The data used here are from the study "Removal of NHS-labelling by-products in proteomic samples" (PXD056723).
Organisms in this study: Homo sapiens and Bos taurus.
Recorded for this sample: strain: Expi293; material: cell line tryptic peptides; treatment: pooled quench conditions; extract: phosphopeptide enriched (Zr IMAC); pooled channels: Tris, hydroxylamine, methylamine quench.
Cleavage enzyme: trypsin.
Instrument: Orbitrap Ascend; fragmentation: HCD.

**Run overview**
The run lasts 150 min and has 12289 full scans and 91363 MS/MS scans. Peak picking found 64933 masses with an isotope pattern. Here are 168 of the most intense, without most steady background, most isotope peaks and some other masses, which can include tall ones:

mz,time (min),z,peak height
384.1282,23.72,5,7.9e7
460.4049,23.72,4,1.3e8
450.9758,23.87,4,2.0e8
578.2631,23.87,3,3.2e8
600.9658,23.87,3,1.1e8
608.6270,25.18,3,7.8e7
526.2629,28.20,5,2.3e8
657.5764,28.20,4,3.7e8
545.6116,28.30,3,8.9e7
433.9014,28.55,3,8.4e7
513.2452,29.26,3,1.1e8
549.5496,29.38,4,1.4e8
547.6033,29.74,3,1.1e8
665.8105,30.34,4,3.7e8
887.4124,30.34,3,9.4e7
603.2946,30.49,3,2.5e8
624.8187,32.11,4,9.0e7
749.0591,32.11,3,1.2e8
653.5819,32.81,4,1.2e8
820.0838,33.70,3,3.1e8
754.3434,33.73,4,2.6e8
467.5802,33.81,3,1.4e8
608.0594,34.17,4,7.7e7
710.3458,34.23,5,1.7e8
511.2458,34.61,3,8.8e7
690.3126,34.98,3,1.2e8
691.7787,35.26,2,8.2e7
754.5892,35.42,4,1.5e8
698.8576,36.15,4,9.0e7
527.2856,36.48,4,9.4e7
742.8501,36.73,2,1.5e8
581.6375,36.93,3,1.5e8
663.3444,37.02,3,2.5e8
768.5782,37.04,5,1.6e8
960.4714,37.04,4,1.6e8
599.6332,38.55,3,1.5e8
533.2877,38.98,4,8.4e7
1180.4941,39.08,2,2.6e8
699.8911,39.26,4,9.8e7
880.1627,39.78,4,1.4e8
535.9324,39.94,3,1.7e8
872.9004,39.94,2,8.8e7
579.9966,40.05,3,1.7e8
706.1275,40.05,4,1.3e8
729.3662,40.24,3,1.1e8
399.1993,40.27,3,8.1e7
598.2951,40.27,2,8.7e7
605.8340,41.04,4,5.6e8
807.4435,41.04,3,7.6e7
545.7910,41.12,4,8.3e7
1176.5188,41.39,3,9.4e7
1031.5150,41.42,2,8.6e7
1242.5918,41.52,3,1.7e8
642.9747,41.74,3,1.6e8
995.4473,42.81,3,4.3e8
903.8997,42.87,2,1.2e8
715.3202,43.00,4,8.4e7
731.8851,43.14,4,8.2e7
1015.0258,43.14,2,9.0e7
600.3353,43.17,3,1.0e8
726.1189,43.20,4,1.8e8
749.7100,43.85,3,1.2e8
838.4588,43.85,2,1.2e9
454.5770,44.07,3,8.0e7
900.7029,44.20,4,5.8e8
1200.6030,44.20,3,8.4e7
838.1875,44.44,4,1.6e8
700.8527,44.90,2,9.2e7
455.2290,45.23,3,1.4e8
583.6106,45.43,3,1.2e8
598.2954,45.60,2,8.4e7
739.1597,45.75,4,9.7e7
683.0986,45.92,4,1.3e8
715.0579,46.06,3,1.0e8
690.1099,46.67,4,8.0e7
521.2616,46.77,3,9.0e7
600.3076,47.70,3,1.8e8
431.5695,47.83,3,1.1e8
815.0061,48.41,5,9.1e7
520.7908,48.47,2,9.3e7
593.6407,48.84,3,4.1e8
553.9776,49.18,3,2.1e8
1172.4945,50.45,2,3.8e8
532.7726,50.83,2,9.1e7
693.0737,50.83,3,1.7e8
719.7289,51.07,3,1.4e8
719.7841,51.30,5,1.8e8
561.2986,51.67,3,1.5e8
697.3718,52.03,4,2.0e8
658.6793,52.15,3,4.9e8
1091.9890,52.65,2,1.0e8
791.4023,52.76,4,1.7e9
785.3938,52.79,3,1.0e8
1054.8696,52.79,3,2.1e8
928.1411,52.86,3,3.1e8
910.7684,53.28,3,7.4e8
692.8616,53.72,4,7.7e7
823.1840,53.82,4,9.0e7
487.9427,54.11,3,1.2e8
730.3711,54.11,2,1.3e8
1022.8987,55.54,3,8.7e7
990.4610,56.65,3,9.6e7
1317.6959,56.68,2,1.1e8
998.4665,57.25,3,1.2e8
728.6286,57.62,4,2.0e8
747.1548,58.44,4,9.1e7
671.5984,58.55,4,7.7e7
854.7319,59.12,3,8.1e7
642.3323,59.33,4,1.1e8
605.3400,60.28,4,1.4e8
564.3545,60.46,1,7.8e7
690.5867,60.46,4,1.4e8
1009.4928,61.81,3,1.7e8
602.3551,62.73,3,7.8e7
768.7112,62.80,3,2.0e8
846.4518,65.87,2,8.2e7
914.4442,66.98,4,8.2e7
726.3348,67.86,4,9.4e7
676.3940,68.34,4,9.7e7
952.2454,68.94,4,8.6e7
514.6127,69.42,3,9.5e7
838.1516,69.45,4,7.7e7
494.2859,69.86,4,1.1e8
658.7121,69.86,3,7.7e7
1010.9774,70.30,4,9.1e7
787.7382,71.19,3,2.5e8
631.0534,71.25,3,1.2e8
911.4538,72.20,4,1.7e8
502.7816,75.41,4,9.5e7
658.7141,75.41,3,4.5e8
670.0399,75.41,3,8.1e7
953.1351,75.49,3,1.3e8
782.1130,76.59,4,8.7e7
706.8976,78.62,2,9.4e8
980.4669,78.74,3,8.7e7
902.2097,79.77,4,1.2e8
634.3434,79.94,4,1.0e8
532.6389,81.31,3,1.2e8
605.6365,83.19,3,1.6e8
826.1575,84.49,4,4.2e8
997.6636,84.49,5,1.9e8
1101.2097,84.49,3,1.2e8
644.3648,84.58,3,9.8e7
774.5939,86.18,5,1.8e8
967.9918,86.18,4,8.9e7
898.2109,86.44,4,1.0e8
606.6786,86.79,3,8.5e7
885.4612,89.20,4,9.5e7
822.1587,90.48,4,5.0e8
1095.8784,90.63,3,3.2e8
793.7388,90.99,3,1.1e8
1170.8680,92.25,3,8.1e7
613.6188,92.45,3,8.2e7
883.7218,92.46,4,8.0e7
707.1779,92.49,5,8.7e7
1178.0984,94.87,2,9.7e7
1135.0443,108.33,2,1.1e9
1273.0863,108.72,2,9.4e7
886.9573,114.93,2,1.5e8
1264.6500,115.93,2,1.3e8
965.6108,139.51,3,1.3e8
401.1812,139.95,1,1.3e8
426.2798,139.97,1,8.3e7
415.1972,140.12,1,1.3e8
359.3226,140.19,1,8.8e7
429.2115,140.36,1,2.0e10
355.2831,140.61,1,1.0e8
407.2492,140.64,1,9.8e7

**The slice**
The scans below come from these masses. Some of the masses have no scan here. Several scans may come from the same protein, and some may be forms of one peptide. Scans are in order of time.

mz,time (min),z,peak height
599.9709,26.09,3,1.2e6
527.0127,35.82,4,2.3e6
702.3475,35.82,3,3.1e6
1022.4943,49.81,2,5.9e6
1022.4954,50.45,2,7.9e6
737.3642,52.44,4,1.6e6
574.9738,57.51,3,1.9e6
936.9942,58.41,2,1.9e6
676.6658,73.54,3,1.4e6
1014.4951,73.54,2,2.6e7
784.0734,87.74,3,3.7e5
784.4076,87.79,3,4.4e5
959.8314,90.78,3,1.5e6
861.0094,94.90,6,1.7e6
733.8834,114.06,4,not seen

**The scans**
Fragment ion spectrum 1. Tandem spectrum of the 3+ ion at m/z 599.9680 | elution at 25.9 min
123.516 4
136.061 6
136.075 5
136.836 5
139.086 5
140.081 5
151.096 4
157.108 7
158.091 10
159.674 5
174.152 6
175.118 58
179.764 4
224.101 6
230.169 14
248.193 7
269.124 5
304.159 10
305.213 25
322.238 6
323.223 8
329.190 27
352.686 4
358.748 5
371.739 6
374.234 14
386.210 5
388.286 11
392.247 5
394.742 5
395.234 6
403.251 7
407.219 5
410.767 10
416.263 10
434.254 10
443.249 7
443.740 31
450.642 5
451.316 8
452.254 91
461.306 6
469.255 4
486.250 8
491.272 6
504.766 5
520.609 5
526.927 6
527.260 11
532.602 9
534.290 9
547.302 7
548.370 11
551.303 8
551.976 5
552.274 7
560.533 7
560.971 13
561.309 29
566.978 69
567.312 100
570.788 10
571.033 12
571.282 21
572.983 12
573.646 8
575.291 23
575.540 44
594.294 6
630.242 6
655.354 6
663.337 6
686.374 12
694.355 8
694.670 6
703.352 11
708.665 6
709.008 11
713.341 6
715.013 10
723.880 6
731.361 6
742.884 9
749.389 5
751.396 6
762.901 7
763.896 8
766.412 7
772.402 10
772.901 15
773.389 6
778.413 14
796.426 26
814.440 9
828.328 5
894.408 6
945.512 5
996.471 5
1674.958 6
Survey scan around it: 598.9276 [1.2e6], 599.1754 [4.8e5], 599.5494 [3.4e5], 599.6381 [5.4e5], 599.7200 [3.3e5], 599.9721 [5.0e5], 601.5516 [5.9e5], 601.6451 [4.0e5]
Match: unidentified

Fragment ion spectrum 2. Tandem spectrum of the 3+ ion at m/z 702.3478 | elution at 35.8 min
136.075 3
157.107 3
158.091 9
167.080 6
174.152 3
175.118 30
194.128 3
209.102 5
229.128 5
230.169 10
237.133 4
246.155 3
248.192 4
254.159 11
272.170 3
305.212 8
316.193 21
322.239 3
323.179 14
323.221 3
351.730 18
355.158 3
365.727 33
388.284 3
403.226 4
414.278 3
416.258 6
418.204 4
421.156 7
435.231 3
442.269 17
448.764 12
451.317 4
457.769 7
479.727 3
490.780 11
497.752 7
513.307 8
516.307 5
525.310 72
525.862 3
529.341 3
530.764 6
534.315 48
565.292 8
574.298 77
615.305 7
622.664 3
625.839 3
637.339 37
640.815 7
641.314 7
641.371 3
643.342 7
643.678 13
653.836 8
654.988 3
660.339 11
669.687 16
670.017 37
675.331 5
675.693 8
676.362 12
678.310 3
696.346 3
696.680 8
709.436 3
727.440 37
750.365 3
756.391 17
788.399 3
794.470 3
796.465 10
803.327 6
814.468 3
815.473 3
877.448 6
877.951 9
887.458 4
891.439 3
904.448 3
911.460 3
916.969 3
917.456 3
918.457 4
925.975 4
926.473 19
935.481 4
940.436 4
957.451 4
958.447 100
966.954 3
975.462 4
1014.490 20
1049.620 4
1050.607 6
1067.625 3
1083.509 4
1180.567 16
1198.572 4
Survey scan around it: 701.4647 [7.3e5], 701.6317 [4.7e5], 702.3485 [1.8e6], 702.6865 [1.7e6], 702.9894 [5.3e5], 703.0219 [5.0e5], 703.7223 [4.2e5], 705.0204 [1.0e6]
Match: (tmtpro)-HAQDSDPRS(ph)PTLGIAR
Assignment confidence: high
Peak labels:
175.118  y1 +R
246.155  y2 +A
416.258  y4 +GI
529.341  y5 +L
727.440  y7 +PT
574.298  y10(2+) +PRS(ph)
675.331  y12(2+) +SD
442.269  b1 +(tmtpro)-H
513.307  b2 +A
756.391  b4 +QD
958.447  b6 +SD
479.727  b6(2+)
157.107  y1-18
158.091  y1-17
229.128  y2-17
709.436  y7-18
796.465  y8-98
1049.620  y10-98
525.310  y10-98(2+)
565.292  y10-18(2+)
940.436  b6-18
640.815  b9-98(2+)
916.969  b15-98(2+)
957.451  b15-17(2+)
414.278  a1
669.687  prec-98(3+)
696.346  prec-18(3+)
254.159  int(PR)
421.156  int(PRS(ph))
305.212  intact tag
641.314  b9-98(2+) M+1
670.017  prec-98(3+) M+1

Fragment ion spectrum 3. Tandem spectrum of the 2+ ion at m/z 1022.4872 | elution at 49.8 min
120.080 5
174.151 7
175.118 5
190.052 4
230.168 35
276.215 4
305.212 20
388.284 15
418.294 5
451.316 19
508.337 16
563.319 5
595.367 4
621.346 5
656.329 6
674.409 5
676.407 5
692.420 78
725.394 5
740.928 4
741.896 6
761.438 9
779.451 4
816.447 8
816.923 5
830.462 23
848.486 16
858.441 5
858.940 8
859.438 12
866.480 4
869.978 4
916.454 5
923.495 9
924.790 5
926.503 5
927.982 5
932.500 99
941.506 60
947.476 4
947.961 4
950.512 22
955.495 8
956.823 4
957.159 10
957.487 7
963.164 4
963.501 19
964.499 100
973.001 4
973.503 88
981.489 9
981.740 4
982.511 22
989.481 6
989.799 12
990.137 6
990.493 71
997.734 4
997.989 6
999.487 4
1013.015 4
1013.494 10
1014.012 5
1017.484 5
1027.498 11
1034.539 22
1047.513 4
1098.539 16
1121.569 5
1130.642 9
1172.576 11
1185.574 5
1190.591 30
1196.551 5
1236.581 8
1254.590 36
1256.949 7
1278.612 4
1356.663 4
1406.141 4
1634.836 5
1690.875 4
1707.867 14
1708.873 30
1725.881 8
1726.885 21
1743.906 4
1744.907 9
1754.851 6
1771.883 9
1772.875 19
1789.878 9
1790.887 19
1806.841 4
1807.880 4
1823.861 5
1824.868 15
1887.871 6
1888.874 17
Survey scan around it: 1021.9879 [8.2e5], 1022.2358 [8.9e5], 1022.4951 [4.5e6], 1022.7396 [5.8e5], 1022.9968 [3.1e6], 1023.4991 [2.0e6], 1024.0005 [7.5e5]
Match: (ac)-M(ox)FEEK(tmtpro)ASS(ph)PSGK(tmtpro)
Assignment confidence: medium
Could also be: (ac)-M(ox)FEEK(tmtpro)AS(ph)SPSGK(tmtpro) [very low]
The doubt is over which residue is modified.
Peak labels for the leading candidate:
451.316  y1 +K(tmtpro)
508.337  y2 +G
595.367  y3 +S
692.420  y4 +P
1017.484  y7 +ASS(ph)
725.394  y8(2+) +K(tmtpro)
1707.867  y10 +EE
190.052  b1 +(ac)-M(ox)
1027.498  b5
1098.539  b6 +A
1185.574  b7 +S
674.409  y4-18
761.438  y5-98
676.407  y8-98(2+)
740.928  y9-98(2+)
963.501  b5-64
1034.539  b6-64
1121.569  b7-64
1254.590  b8-98
973.503  prec-98(2+)
990.493  prec-64(2+)
1013.494  prec-18(2+)
120.080  imm. F
305.212  intact tag

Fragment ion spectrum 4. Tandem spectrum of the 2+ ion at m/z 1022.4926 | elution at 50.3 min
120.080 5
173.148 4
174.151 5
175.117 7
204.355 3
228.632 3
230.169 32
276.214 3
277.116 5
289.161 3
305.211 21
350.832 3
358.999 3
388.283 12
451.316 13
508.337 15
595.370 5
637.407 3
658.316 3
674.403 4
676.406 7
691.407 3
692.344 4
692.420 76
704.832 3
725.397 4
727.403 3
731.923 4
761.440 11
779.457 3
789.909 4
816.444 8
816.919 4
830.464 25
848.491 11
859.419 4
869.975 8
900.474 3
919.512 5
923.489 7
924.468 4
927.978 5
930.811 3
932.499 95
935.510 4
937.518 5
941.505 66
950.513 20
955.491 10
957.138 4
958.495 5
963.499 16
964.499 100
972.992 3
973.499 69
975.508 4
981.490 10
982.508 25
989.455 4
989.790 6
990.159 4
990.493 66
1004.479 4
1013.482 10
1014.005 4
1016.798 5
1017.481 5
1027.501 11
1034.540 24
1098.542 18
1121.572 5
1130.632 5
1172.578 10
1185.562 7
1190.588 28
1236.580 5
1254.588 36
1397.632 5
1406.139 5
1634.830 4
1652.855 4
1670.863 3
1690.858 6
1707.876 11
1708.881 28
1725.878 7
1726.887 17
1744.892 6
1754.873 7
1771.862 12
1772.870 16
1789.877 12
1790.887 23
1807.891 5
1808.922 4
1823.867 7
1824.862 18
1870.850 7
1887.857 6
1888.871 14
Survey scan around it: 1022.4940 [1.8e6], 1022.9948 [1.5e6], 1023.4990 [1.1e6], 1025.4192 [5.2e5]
Match: (ac)-M(ox)FEEK(tmtpro)ASS(ph)PSGK(tmtpro)
Assignment confidence: high
Peak labels:
451.316  y1 +K(tmtpro)
508.337  y2 +G
595.370  y3 +S
692.420  y4 +P
859.419  y5 +S(ph)
1017.481  y7 +AS
725.397  y8(2+) +K(tmtpro)
789.909  y9(2+) +E
1707.876  y10 +E
927.978  y11(2+) +F
1027.501  b5
1098.542  b6 +A
1185.562  b7 +S
674.403  y4-18
761.440  y5-98
919.512  y7-98
676.406  y8-98(2+)
1690.858  y10-17
963.499  b5-64
1034.540  b6-64
1121.572  b7-64
1254.588  b8-98
973.499  prec-98(2+)
990.493  prec-64(2+)
1013.482  prec-18(2+)
120.080  imm. F
305.211  intact tag

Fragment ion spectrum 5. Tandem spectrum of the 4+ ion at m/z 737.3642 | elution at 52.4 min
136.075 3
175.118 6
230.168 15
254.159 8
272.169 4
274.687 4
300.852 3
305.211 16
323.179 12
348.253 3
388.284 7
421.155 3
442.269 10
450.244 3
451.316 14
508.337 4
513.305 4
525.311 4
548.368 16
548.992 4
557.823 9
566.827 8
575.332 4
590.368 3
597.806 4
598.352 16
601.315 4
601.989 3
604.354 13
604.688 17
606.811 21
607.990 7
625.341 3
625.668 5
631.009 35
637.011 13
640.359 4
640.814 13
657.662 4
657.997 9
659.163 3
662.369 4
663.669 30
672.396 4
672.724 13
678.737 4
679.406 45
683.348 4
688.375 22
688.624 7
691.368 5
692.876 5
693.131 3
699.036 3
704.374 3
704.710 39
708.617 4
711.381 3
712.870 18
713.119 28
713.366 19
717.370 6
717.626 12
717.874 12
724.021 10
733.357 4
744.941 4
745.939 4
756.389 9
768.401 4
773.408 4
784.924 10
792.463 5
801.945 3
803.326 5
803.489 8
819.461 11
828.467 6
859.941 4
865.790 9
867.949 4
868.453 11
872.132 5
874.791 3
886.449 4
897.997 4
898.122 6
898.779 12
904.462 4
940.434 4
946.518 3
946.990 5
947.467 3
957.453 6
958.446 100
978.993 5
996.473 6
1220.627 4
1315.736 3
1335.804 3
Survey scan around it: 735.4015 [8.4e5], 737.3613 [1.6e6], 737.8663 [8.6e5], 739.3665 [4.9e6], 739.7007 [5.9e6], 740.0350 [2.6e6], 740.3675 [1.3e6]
Relative to scan 2, this peptide measures about 841.41 Da heavier. Recurring here: scan 2's b1, b2, b4 and b6.
Match: (tmtpro)-HAQDSDPRS(ph)PTLGIART(ph)PMK(tmtpro)
Assignment confidence: medium
Could also be: (tmtpro)-HAQDSDPRS(ph)PT(ph)LGIARTPMK(tmtpro) [very low]
The doubt is over which residue is modified.
Peak labels for the leading candidate:
451.316  y1 +K(tmtpro)
679.406  y3 +PM
784.924  y11(2+)
663.669  y14(3+) +PRS(ph)
442.269  b1 +(tmtpro)-H
513.305  b2 +A
756.389  b4 +QD
958.446  b6 +SD
940.434  b6-18
640.814  b9-98(2+)
957.453  b15-17(2+)
712.870  prec-98(4+)
421.155  int(PRS(ph))
305.211  intact tag
713.119  prec-98(4+) M+1
713.366  prec-98(4+) M+2

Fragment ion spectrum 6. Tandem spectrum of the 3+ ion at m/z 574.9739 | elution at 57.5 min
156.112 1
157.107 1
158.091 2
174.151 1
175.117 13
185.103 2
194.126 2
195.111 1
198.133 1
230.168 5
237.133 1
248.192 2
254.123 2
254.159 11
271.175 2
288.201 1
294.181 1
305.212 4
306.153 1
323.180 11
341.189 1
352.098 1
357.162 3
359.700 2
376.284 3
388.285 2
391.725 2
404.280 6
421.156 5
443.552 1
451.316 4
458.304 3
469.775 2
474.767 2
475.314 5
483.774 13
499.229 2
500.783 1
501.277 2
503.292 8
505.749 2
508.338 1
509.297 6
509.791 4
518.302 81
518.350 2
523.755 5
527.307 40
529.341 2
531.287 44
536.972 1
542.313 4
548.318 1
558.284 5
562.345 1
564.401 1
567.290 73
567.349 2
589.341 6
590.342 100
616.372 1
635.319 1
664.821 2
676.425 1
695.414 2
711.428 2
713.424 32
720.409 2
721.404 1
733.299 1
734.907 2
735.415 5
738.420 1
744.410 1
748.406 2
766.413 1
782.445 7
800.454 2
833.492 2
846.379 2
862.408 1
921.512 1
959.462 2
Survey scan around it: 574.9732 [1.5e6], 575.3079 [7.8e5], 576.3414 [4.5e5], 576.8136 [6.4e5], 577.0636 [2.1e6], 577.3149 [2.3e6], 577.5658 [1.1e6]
Match: (tmtpro)-VADPRS(ph)PSAGILR
Assignment confidence: high
Peak labels:
175.117  y1 +R
288.201  y2 +L
458.304  y4 +GI
529.341  y5 +A
616.372  y6 +S
713.424  y7 +P
567.290  y10(2+) +PRS(ph)
404.280  b1 +(tmtpro)-V
475.314  b2 +A
590.342  b3 +D
505.749  b6(2+) +PRS(ph)
157.107  y1-18
158.091  y1-17
271.175  y2-17
695.414  y7-18
782.445  y8-98
862.408  y8-18
391.725  y8-98(2+)
469.775  y9-98(2+)
518.302  y10-98(2+)
558.284  y10-18(2+)
376.284  a1
562.345  a3
542.313  prec-98(3+)
254.159  int(PR)
421.156  int(PRS(ph))
305.212  intact tag

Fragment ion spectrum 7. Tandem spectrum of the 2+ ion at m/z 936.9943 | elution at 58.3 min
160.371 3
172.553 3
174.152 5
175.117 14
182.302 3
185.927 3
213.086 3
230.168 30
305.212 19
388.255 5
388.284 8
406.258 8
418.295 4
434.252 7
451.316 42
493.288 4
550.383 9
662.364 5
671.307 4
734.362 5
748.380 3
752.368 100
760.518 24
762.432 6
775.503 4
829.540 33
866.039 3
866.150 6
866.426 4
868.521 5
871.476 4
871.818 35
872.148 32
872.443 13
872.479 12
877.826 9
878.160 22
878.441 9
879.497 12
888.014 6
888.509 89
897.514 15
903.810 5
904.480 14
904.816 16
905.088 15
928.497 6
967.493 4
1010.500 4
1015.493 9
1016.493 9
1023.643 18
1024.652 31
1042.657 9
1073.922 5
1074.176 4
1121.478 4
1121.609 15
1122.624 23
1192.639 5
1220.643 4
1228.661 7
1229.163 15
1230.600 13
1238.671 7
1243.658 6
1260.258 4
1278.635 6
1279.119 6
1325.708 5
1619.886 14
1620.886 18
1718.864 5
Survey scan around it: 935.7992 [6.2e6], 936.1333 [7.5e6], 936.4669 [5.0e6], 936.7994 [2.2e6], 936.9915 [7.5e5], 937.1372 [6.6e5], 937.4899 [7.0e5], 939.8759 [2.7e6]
Match: (tmtpro)-TSSGDPPS(ph)PLVK(tmtpro)
Assignment confidence: high
Peak labels:
451.316  y1 +K(tmtpro)
550.383  y2 +V
760.518  y4 +PL
1121.609  y7 +PPS(ph)
734.362  y11(2+)
406.258  b1 +(tmtpro)-T
493.288  b2 +S
752.368  b5 +SGD
829.540  y5-98
1023.643  y7-98
1015.493  b8-98
671.307  int(PPS(ph)PLV)
305.212  intact tag
1016.493  b8-98 M+1

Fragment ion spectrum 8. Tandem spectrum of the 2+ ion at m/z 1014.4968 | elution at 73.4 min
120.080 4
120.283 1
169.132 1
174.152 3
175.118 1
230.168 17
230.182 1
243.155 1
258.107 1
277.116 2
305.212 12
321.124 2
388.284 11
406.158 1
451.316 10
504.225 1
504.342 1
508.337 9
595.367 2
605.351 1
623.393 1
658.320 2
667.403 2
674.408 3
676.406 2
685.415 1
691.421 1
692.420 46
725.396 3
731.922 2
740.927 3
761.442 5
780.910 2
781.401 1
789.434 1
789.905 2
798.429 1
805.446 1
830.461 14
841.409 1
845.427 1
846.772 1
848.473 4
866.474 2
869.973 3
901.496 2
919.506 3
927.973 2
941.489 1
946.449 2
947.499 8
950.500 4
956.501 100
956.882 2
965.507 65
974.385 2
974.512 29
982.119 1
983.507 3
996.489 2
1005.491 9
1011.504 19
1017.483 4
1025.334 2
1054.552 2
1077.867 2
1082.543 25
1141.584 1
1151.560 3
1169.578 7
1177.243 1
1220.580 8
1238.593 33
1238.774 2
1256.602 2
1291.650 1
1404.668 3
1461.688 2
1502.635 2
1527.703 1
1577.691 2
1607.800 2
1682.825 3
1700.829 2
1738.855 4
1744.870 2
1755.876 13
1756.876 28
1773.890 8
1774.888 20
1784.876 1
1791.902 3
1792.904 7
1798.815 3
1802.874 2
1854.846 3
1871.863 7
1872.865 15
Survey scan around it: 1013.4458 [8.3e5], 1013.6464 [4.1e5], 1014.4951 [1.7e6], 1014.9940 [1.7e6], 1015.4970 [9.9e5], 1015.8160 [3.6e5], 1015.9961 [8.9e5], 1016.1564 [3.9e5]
Compared with scan 4, this peptide measures about 15.99 Da lighter. Shared peaks include scan 4's y1, y2, y3, y4, y7, y8(2+) and y11(2+). Shifted by that mass: that scan's b5 to 1011.504, b6 to 1082.543, b7 to 1169.578.
Match: (ac)-MFEEK(tmtpro)ASS(ph)PSGK(tmtpro)
Assignment confidence: high
Peak labels:
451.316  y1 +K(tmtpro)
508.337  y2 +G
595.367  y3 +S
692.420  y4 +P
946.449  y6 +SS(ph)
1017.483  y7 +A
725.396  y8(2+) +K(tmtpro)
927.973  y11(2+) +FEE
321.124  b2 +(ac)-MF
1011.504  b5 +EEK(tmtpro)
1082.543  b6 +A
1169.578  b7 +S
674.408  y4-18
761.442  y5-98
841.409  y5-18
848.473  y6-98
919.506  y7-98
676.406  y8-98(2+)
740.927  y9-98(2+)
780.910  y9-18(2+)
781.401  y9-17(2+)
805.446  y10-98(2+)
845.427  y10-18(2+)
1151.560  b7-18
1238.593  b8-98
1502.635  b10-18
983.507  a5
1054.552  a6
1141.584  a7
965.507  prec-98(2+)
1005.491  prec-18(2+)
277.116  int(FE)
406.158  int(FEE)
504.342  int(K(tmtpro)A)
120.080  imm. F
305.212  intact tag

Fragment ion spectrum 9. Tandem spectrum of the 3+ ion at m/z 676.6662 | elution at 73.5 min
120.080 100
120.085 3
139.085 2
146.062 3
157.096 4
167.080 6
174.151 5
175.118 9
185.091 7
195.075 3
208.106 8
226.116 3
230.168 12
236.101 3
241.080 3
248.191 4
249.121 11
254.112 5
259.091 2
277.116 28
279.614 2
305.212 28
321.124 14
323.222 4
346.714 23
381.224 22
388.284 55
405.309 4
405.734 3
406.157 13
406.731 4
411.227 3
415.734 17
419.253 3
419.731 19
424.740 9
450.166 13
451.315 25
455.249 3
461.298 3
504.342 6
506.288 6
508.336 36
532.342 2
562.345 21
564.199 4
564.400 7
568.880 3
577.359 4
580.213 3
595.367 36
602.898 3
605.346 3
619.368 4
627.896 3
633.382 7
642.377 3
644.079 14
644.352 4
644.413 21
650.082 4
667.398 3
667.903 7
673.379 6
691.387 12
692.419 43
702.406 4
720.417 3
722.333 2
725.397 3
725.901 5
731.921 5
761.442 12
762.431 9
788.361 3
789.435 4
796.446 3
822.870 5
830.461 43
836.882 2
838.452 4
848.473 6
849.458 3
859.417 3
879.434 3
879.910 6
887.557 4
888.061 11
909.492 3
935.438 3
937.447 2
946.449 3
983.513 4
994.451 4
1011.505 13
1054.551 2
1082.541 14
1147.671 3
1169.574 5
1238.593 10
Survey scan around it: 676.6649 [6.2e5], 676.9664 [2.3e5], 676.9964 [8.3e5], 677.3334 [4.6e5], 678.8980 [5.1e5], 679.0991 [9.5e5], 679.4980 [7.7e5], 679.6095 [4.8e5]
Same neutral mass as scan 8, at another charge and at about the same time. Recurring here: scan 8's b6, b7, y1, y2, y3, y4, y6 and y8(2+).
Match: (ac)-MFEEK(tmtpro)ASS(ph)PSGK(tmtpro)
Assignment confidence: high
Peak labels:
451.315  y1 +K(tmtpro)
508.336  y2 +G
595.367  y3 +S
692.419  y4 +P
346.714  y4(2+)
859.417  y5 +S(ph)
946.449  y6 +S
725.397  y8(2+) +K(tmtpro)A
321.124  b2 +(ac)-MF
450.166  b3 +E
1011.505  b5 +EK(tmtpro)
1082.541  b6 +A
1169.574  b7 +S
577.359  y3-18
761.442  y5-98
381.224  y5-98(2+)
848.473  y6-98
424.740  y6-98(2+)
1238.593  b8-98
146.062  a1
983.513  a5
1054.551  a6
157.096  int(PS-28)
167.080  int(PS-18)
185.091  int(PS)
241.080  int(EE-18)
249.121  int(FE-28)
259.091  int(EE)
277.116  int(FE)
406.157  int(FEE)
504.342  int(K(tmtpro)A)
562.345  int(EK(tmtpro))
633.382  int(EK(tmtpro)A)
673.379  int(EEK(tmtpro)-18)
691.387  int(EEK(tmtpro))
720.417  int(EK(tmtpro)AS)
838.452  int(FEEK(tmtpro))
120.080  imm. F
305.212  intact tag
725.901  y8(2+) M+1

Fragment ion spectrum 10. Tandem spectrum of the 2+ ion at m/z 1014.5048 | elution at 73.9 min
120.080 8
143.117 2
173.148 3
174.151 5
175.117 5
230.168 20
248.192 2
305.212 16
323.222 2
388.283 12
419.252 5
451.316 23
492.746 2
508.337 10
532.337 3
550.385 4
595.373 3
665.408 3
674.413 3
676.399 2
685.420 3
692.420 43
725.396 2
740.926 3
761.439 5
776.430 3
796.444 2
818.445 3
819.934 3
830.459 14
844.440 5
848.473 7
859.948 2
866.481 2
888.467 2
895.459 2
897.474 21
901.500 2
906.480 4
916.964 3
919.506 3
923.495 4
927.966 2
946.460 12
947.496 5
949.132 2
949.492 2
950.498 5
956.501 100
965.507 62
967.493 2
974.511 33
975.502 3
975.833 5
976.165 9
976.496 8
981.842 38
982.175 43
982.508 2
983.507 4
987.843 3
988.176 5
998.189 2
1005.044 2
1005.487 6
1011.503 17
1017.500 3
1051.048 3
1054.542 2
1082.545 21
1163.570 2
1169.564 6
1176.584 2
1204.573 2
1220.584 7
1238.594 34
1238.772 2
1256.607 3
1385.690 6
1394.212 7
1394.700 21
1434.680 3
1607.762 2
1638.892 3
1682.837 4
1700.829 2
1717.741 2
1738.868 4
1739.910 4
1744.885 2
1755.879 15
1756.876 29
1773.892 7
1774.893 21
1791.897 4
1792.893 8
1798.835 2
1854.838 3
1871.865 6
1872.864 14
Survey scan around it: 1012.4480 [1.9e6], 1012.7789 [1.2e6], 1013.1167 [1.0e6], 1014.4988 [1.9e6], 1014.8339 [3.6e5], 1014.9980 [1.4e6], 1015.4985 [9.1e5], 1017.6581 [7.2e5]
Same precursor as scan 8 and at about the same time. Shared peaks include that scan's y1, y2, y3, y4, y6, y7, y8(2+) and y11(2+).
Match: (ac)-MFEEK(tmtpro)ASS(ph)PSGK(tmtpro)
Assignment confidence: high
Peak labels:
451.316  y1 +K(tmtpro)
508.337  y2 +G
595.373  y3 +S
692.420  y4 +P
946.460  y6 +SS(ph)
1017.500  y7 +A
725.396  y8(2+) +K(tmtpro)
927.966  y11(2+) +FEE
1011.503  b5
1082.545  b6 +A
1169.564  b7 +S
674.413  y4-18
761.439  y5-98
848.473  y6-98
919.506  y7-98
676.399  y8-98(2+)
740.926  y9-98(2+)
1238.594  b8-98
983.507  a5
1054.542  a6
965.507  prec-98(2+)
1005.487  prec-18(2+)
120.080  imm. F
305.212  intact tag

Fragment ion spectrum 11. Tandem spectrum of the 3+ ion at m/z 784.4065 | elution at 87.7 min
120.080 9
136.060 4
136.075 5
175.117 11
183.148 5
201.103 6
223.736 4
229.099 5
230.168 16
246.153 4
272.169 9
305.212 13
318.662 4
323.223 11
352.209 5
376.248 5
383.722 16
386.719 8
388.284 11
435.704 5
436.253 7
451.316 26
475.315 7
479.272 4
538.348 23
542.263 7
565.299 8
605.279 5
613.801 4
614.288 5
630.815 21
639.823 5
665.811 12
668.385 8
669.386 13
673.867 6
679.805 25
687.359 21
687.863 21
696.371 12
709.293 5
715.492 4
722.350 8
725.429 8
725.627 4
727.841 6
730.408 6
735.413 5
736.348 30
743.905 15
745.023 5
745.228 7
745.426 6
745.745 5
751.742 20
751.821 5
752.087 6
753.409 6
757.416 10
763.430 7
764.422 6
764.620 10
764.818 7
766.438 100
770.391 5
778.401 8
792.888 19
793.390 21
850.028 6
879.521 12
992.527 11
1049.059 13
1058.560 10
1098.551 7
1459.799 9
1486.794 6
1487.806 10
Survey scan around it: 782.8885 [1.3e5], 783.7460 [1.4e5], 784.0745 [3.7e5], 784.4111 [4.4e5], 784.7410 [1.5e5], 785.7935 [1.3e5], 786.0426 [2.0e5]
Match: (tmtpro)-RQNS(ph)VNSGMLLPMSK(tmtpro) selected as M+1
Assignment confidence: high
Peak labels:
451.316  y1 +K(tmtpro)
538.348  y2 +S
669.386  y3 +M
766.438  y4 +P
383.722  y4(2+)
879.521  y5 +L
352.209  b3(2+) +(tmtpro)-RQN
435.704  b4(2+) +S(ph)
542.263  b6(2+) +VN
614.288  b8(2+) +SG
679.805  b9(2+) +M
736.348  b10(2+) +L
792.888  b11(2+) +L
386.719  b4-98(2+)
436.253  b5-98(2+)
565.299  b8-98(2+)
605.279  b8-18(2+)
630.815  b9-98(2+)
687.359  b10-98(2+)
727.841  b10-17(2+)
1486.794  b11-98
743.905  b11-98(2+)
778.401  prec-17(3+)
201.103  int(PM-28)
229.099  int(PM)
305.212  intact tag
687.863  b10-98(2+) M+1
793.390  b11(2+) M+1
1487.806  b11-98 M+1

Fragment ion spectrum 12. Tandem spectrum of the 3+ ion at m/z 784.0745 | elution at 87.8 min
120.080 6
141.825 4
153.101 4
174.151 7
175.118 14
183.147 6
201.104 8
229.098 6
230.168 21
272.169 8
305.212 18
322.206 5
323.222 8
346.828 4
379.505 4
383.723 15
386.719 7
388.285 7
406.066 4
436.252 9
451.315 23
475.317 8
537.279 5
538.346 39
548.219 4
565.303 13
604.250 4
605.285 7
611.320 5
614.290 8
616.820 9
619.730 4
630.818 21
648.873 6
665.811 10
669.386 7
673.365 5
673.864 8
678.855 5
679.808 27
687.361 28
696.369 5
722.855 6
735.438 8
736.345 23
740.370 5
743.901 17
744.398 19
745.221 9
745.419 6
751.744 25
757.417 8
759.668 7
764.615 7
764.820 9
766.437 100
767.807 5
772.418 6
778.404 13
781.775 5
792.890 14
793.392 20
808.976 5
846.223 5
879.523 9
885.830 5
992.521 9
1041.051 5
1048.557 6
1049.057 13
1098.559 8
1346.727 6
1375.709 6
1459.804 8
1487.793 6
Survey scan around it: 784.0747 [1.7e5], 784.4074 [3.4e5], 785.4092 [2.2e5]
Match: (tmtpro)-RQNS(ph)VNSGMLLPMSK(tmtpro)
Assignment confidence: high
Peak labels:
451.315  y1 +K(tmtpro)
538.346  y2 +S
669.386  y3 +M
766.437  y4 +P
383.723  y4(2+)
879.523  y5 +L
614.290  b8(2+)
679.808  b9(2+) +M
736.345  b10(2+) +L
792.890  b11(2+) +L
386.719  b4-98(2+)
436.252  b5-98(2+)
565.303  b8-98(2+)
605.285  b8-18(2+)
630.818  b9-98(2+)
687.361  b10-98(2+)
743.901  b11-98(2+)
778.404  prec-17(3+)
201.104  int(PM-28)
229.098  int(PM)
305.212  intact tag
744.398  b11-98(2+) M+1
793.392  b11(2+) M+1

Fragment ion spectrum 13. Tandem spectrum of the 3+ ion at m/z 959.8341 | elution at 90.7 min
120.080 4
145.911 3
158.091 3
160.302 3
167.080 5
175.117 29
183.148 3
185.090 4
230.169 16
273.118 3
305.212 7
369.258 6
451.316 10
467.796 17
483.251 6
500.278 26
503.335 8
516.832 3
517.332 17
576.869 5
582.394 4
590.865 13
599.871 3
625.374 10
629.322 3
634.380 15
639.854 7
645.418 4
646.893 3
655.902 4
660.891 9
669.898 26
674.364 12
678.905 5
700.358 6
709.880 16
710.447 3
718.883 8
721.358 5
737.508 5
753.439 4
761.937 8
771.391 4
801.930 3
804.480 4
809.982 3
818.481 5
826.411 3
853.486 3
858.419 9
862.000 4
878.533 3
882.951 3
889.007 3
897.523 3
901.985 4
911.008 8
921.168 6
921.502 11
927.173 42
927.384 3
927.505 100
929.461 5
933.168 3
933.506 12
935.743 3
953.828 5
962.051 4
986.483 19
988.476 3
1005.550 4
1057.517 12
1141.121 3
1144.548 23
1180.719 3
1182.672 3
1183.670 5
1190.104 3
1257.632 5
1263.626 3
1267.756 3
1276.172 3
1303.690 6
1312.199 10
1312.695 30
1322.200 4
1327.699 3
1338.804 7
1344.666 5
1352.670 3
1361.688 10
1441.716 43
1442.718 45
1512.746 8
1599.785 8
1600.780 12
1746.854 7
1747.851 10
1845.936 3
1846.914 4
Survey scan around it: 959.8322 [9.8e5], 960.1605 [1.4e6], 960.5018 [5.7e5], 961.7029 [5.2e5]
Match: (tmtpro)-K(tmtpro)QS(ph)VFSAPSLSAGASAAEPLDR
Assignment confidence: high
Peak labels:
175.117  y1 +R
500.278  y4 +PLD
629.322  y5 +E
700.358  y6 +A
771.391  y7 +A
858.419  y8 +S
929.461  y9 +A
986.483  y10 +G
1057.517  y11 +A
1144.548  y12 +S
1257.632  y13 +L
1344.666  y14 +S
1441.716  y15 +P
721.358  y15(2+)
1512.746  y16 +A
1599.785  y17 +S
1746.854  y18 +F
1845.936  y19 +V
737.508  b1 +(tmtpro)-K(tmtpro)
369.258  b1(2+)
639.854  b5(2+)
718.883  b7(2+) +SA
158.091  y1-17
273.118  y2-17
483.251  y4-17
467.796  b3-98(2+)
517.332  b4-98(2+)
1180.719  b5-98
590.865  b5-98(2+)
1267.756  b6-98
634.380  b6-98(2+)
674.364  b6-18(2+)
1338.804  b7-98
669.898  b7-98(2+)
709.880  b7-18(2+)
761.937  b9-98(2+)
801.930  b9-18(2+)
818.481  b10-98(2+)
862.000  b11-98(2+)
901.985  b11-18(2+)
897.523  b12-98(2+)
927.173  prec-98(3+)
953.828  prec-18(3+)
167.080  int(PS-18)
185.090  int(PS)
120.080  imm. F
305.212  intact tag
927.505  prec-98(3+) M+1
1442.718  y15 M+1
1600.780  y17 M+1
1747.851  y18 M+1

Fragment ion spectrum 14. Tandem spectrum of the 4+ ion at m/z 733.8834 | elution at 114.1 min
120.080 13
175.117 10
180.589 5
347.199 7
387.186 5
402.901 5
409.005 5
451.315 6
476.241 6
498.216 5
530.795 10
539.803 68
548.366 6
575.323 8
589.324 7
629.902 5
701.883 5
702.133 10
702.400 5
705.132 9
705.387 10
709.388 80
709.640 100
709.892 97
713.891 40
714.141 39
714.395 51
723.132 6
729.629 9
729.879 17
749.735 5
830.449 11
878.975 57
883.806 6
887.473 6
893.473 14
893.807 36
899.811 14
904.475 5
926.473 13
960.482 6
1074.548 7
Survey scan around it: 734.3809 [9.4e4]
Match: (tmtpro)-VQRPHSS(ph)PPRFVTVEELLETAR
Assignment confidence: fairly high
Peak labels:
175.117  y1 +R
347.199  y3 +TA
476.241  y4 +E
589.324  y5 +L
702.400  y6 +L
960.482  y8 +EE
830.449  y14(2+)
878.975  y15(2+) +P
539.803  b7-98(2+)
709.388  prec-98(4+)
729.629  prec-17(4+)
120.080  imm. F
709.640  prec-98(4+) M+1
709.892  prec-98(4+) M+2
729.879  prec-17(4+) M+1

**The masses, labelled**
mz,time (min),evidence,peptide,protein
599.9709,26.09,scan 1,no label,-
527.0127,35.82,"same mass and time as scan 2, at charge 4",(tmtpro)-HAQDSDPRS(ph)PTLGIAR,CDCA3
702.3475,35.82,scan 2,(tmtpro)-HAQDSDPRS(ph)PTLGIAR,CDCA3
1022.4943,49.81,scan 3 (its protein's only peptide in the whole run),(ac)-M(ox)FEEK(tmtpro)ASS(ph)PSGK(tmtpro) (site uncertain),TARS1 (rests on one peptide)
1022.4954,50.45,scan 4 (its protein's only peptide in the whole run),(ac)-M(ox)FEEK(tmtpro)ASS(ph)PSGK(tmtpro),TARS1 (rests on one peptide)
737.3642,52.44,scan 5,(tmtpro)-HAQDSDPRS(ph)PTLGIART(ph)PMK(tmtpro) (site uncertain),CDCA3
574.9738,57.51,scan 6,(tmtpro)-VADPRS(ph)PSAGILR,CDCA3
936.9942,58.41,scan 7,(tmtpro)-TSSGDPPS(ph)PLVK(tmtpro),CDCA3
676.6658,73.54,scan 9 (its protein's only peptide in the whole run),(ac)-MFEEK(tmtpro)ASS(ph)PSGK(tmtpro),TARS1 (rests on one peptide)
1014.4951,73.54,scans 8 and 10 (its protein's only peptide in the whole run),(ac)-MFEEK(tmtpro)ASS(ph)PSGK(tmtpro),TARS1 (rests on one peptide)
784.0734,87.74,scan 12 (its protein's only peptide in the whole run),(tmtpro)-RQNS(ph)VNSGMLLPMSK(tmtpro),PHLPP2 (rests on one peptide)
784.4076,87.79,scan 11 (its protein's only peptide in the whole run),(tmtpro)-RQNS(ph)VNSGMLLPMSK(tmtpro) selected as M+1,PHLPP2 (rests on one peptide)
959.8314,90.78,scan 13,(tmtpro)-K(tmtpro)QS(ph)VFSAPSLSAGASAAEPLDR,ITPR3
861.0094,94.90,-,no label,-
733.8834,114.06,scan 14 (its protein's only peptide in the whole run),(tmtpro)-VQRPHSS(ph)PPRFVTVEELLETAR,TCP11L1 (rests on one peptide)

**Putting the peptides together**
- Scans 2, 5, 6 and 7: 4 peptides of Cell division cycle-associated protein 3 (CDCA3, Q99618). These scans cover residues 24-36 and 60-91 of its 268 residues.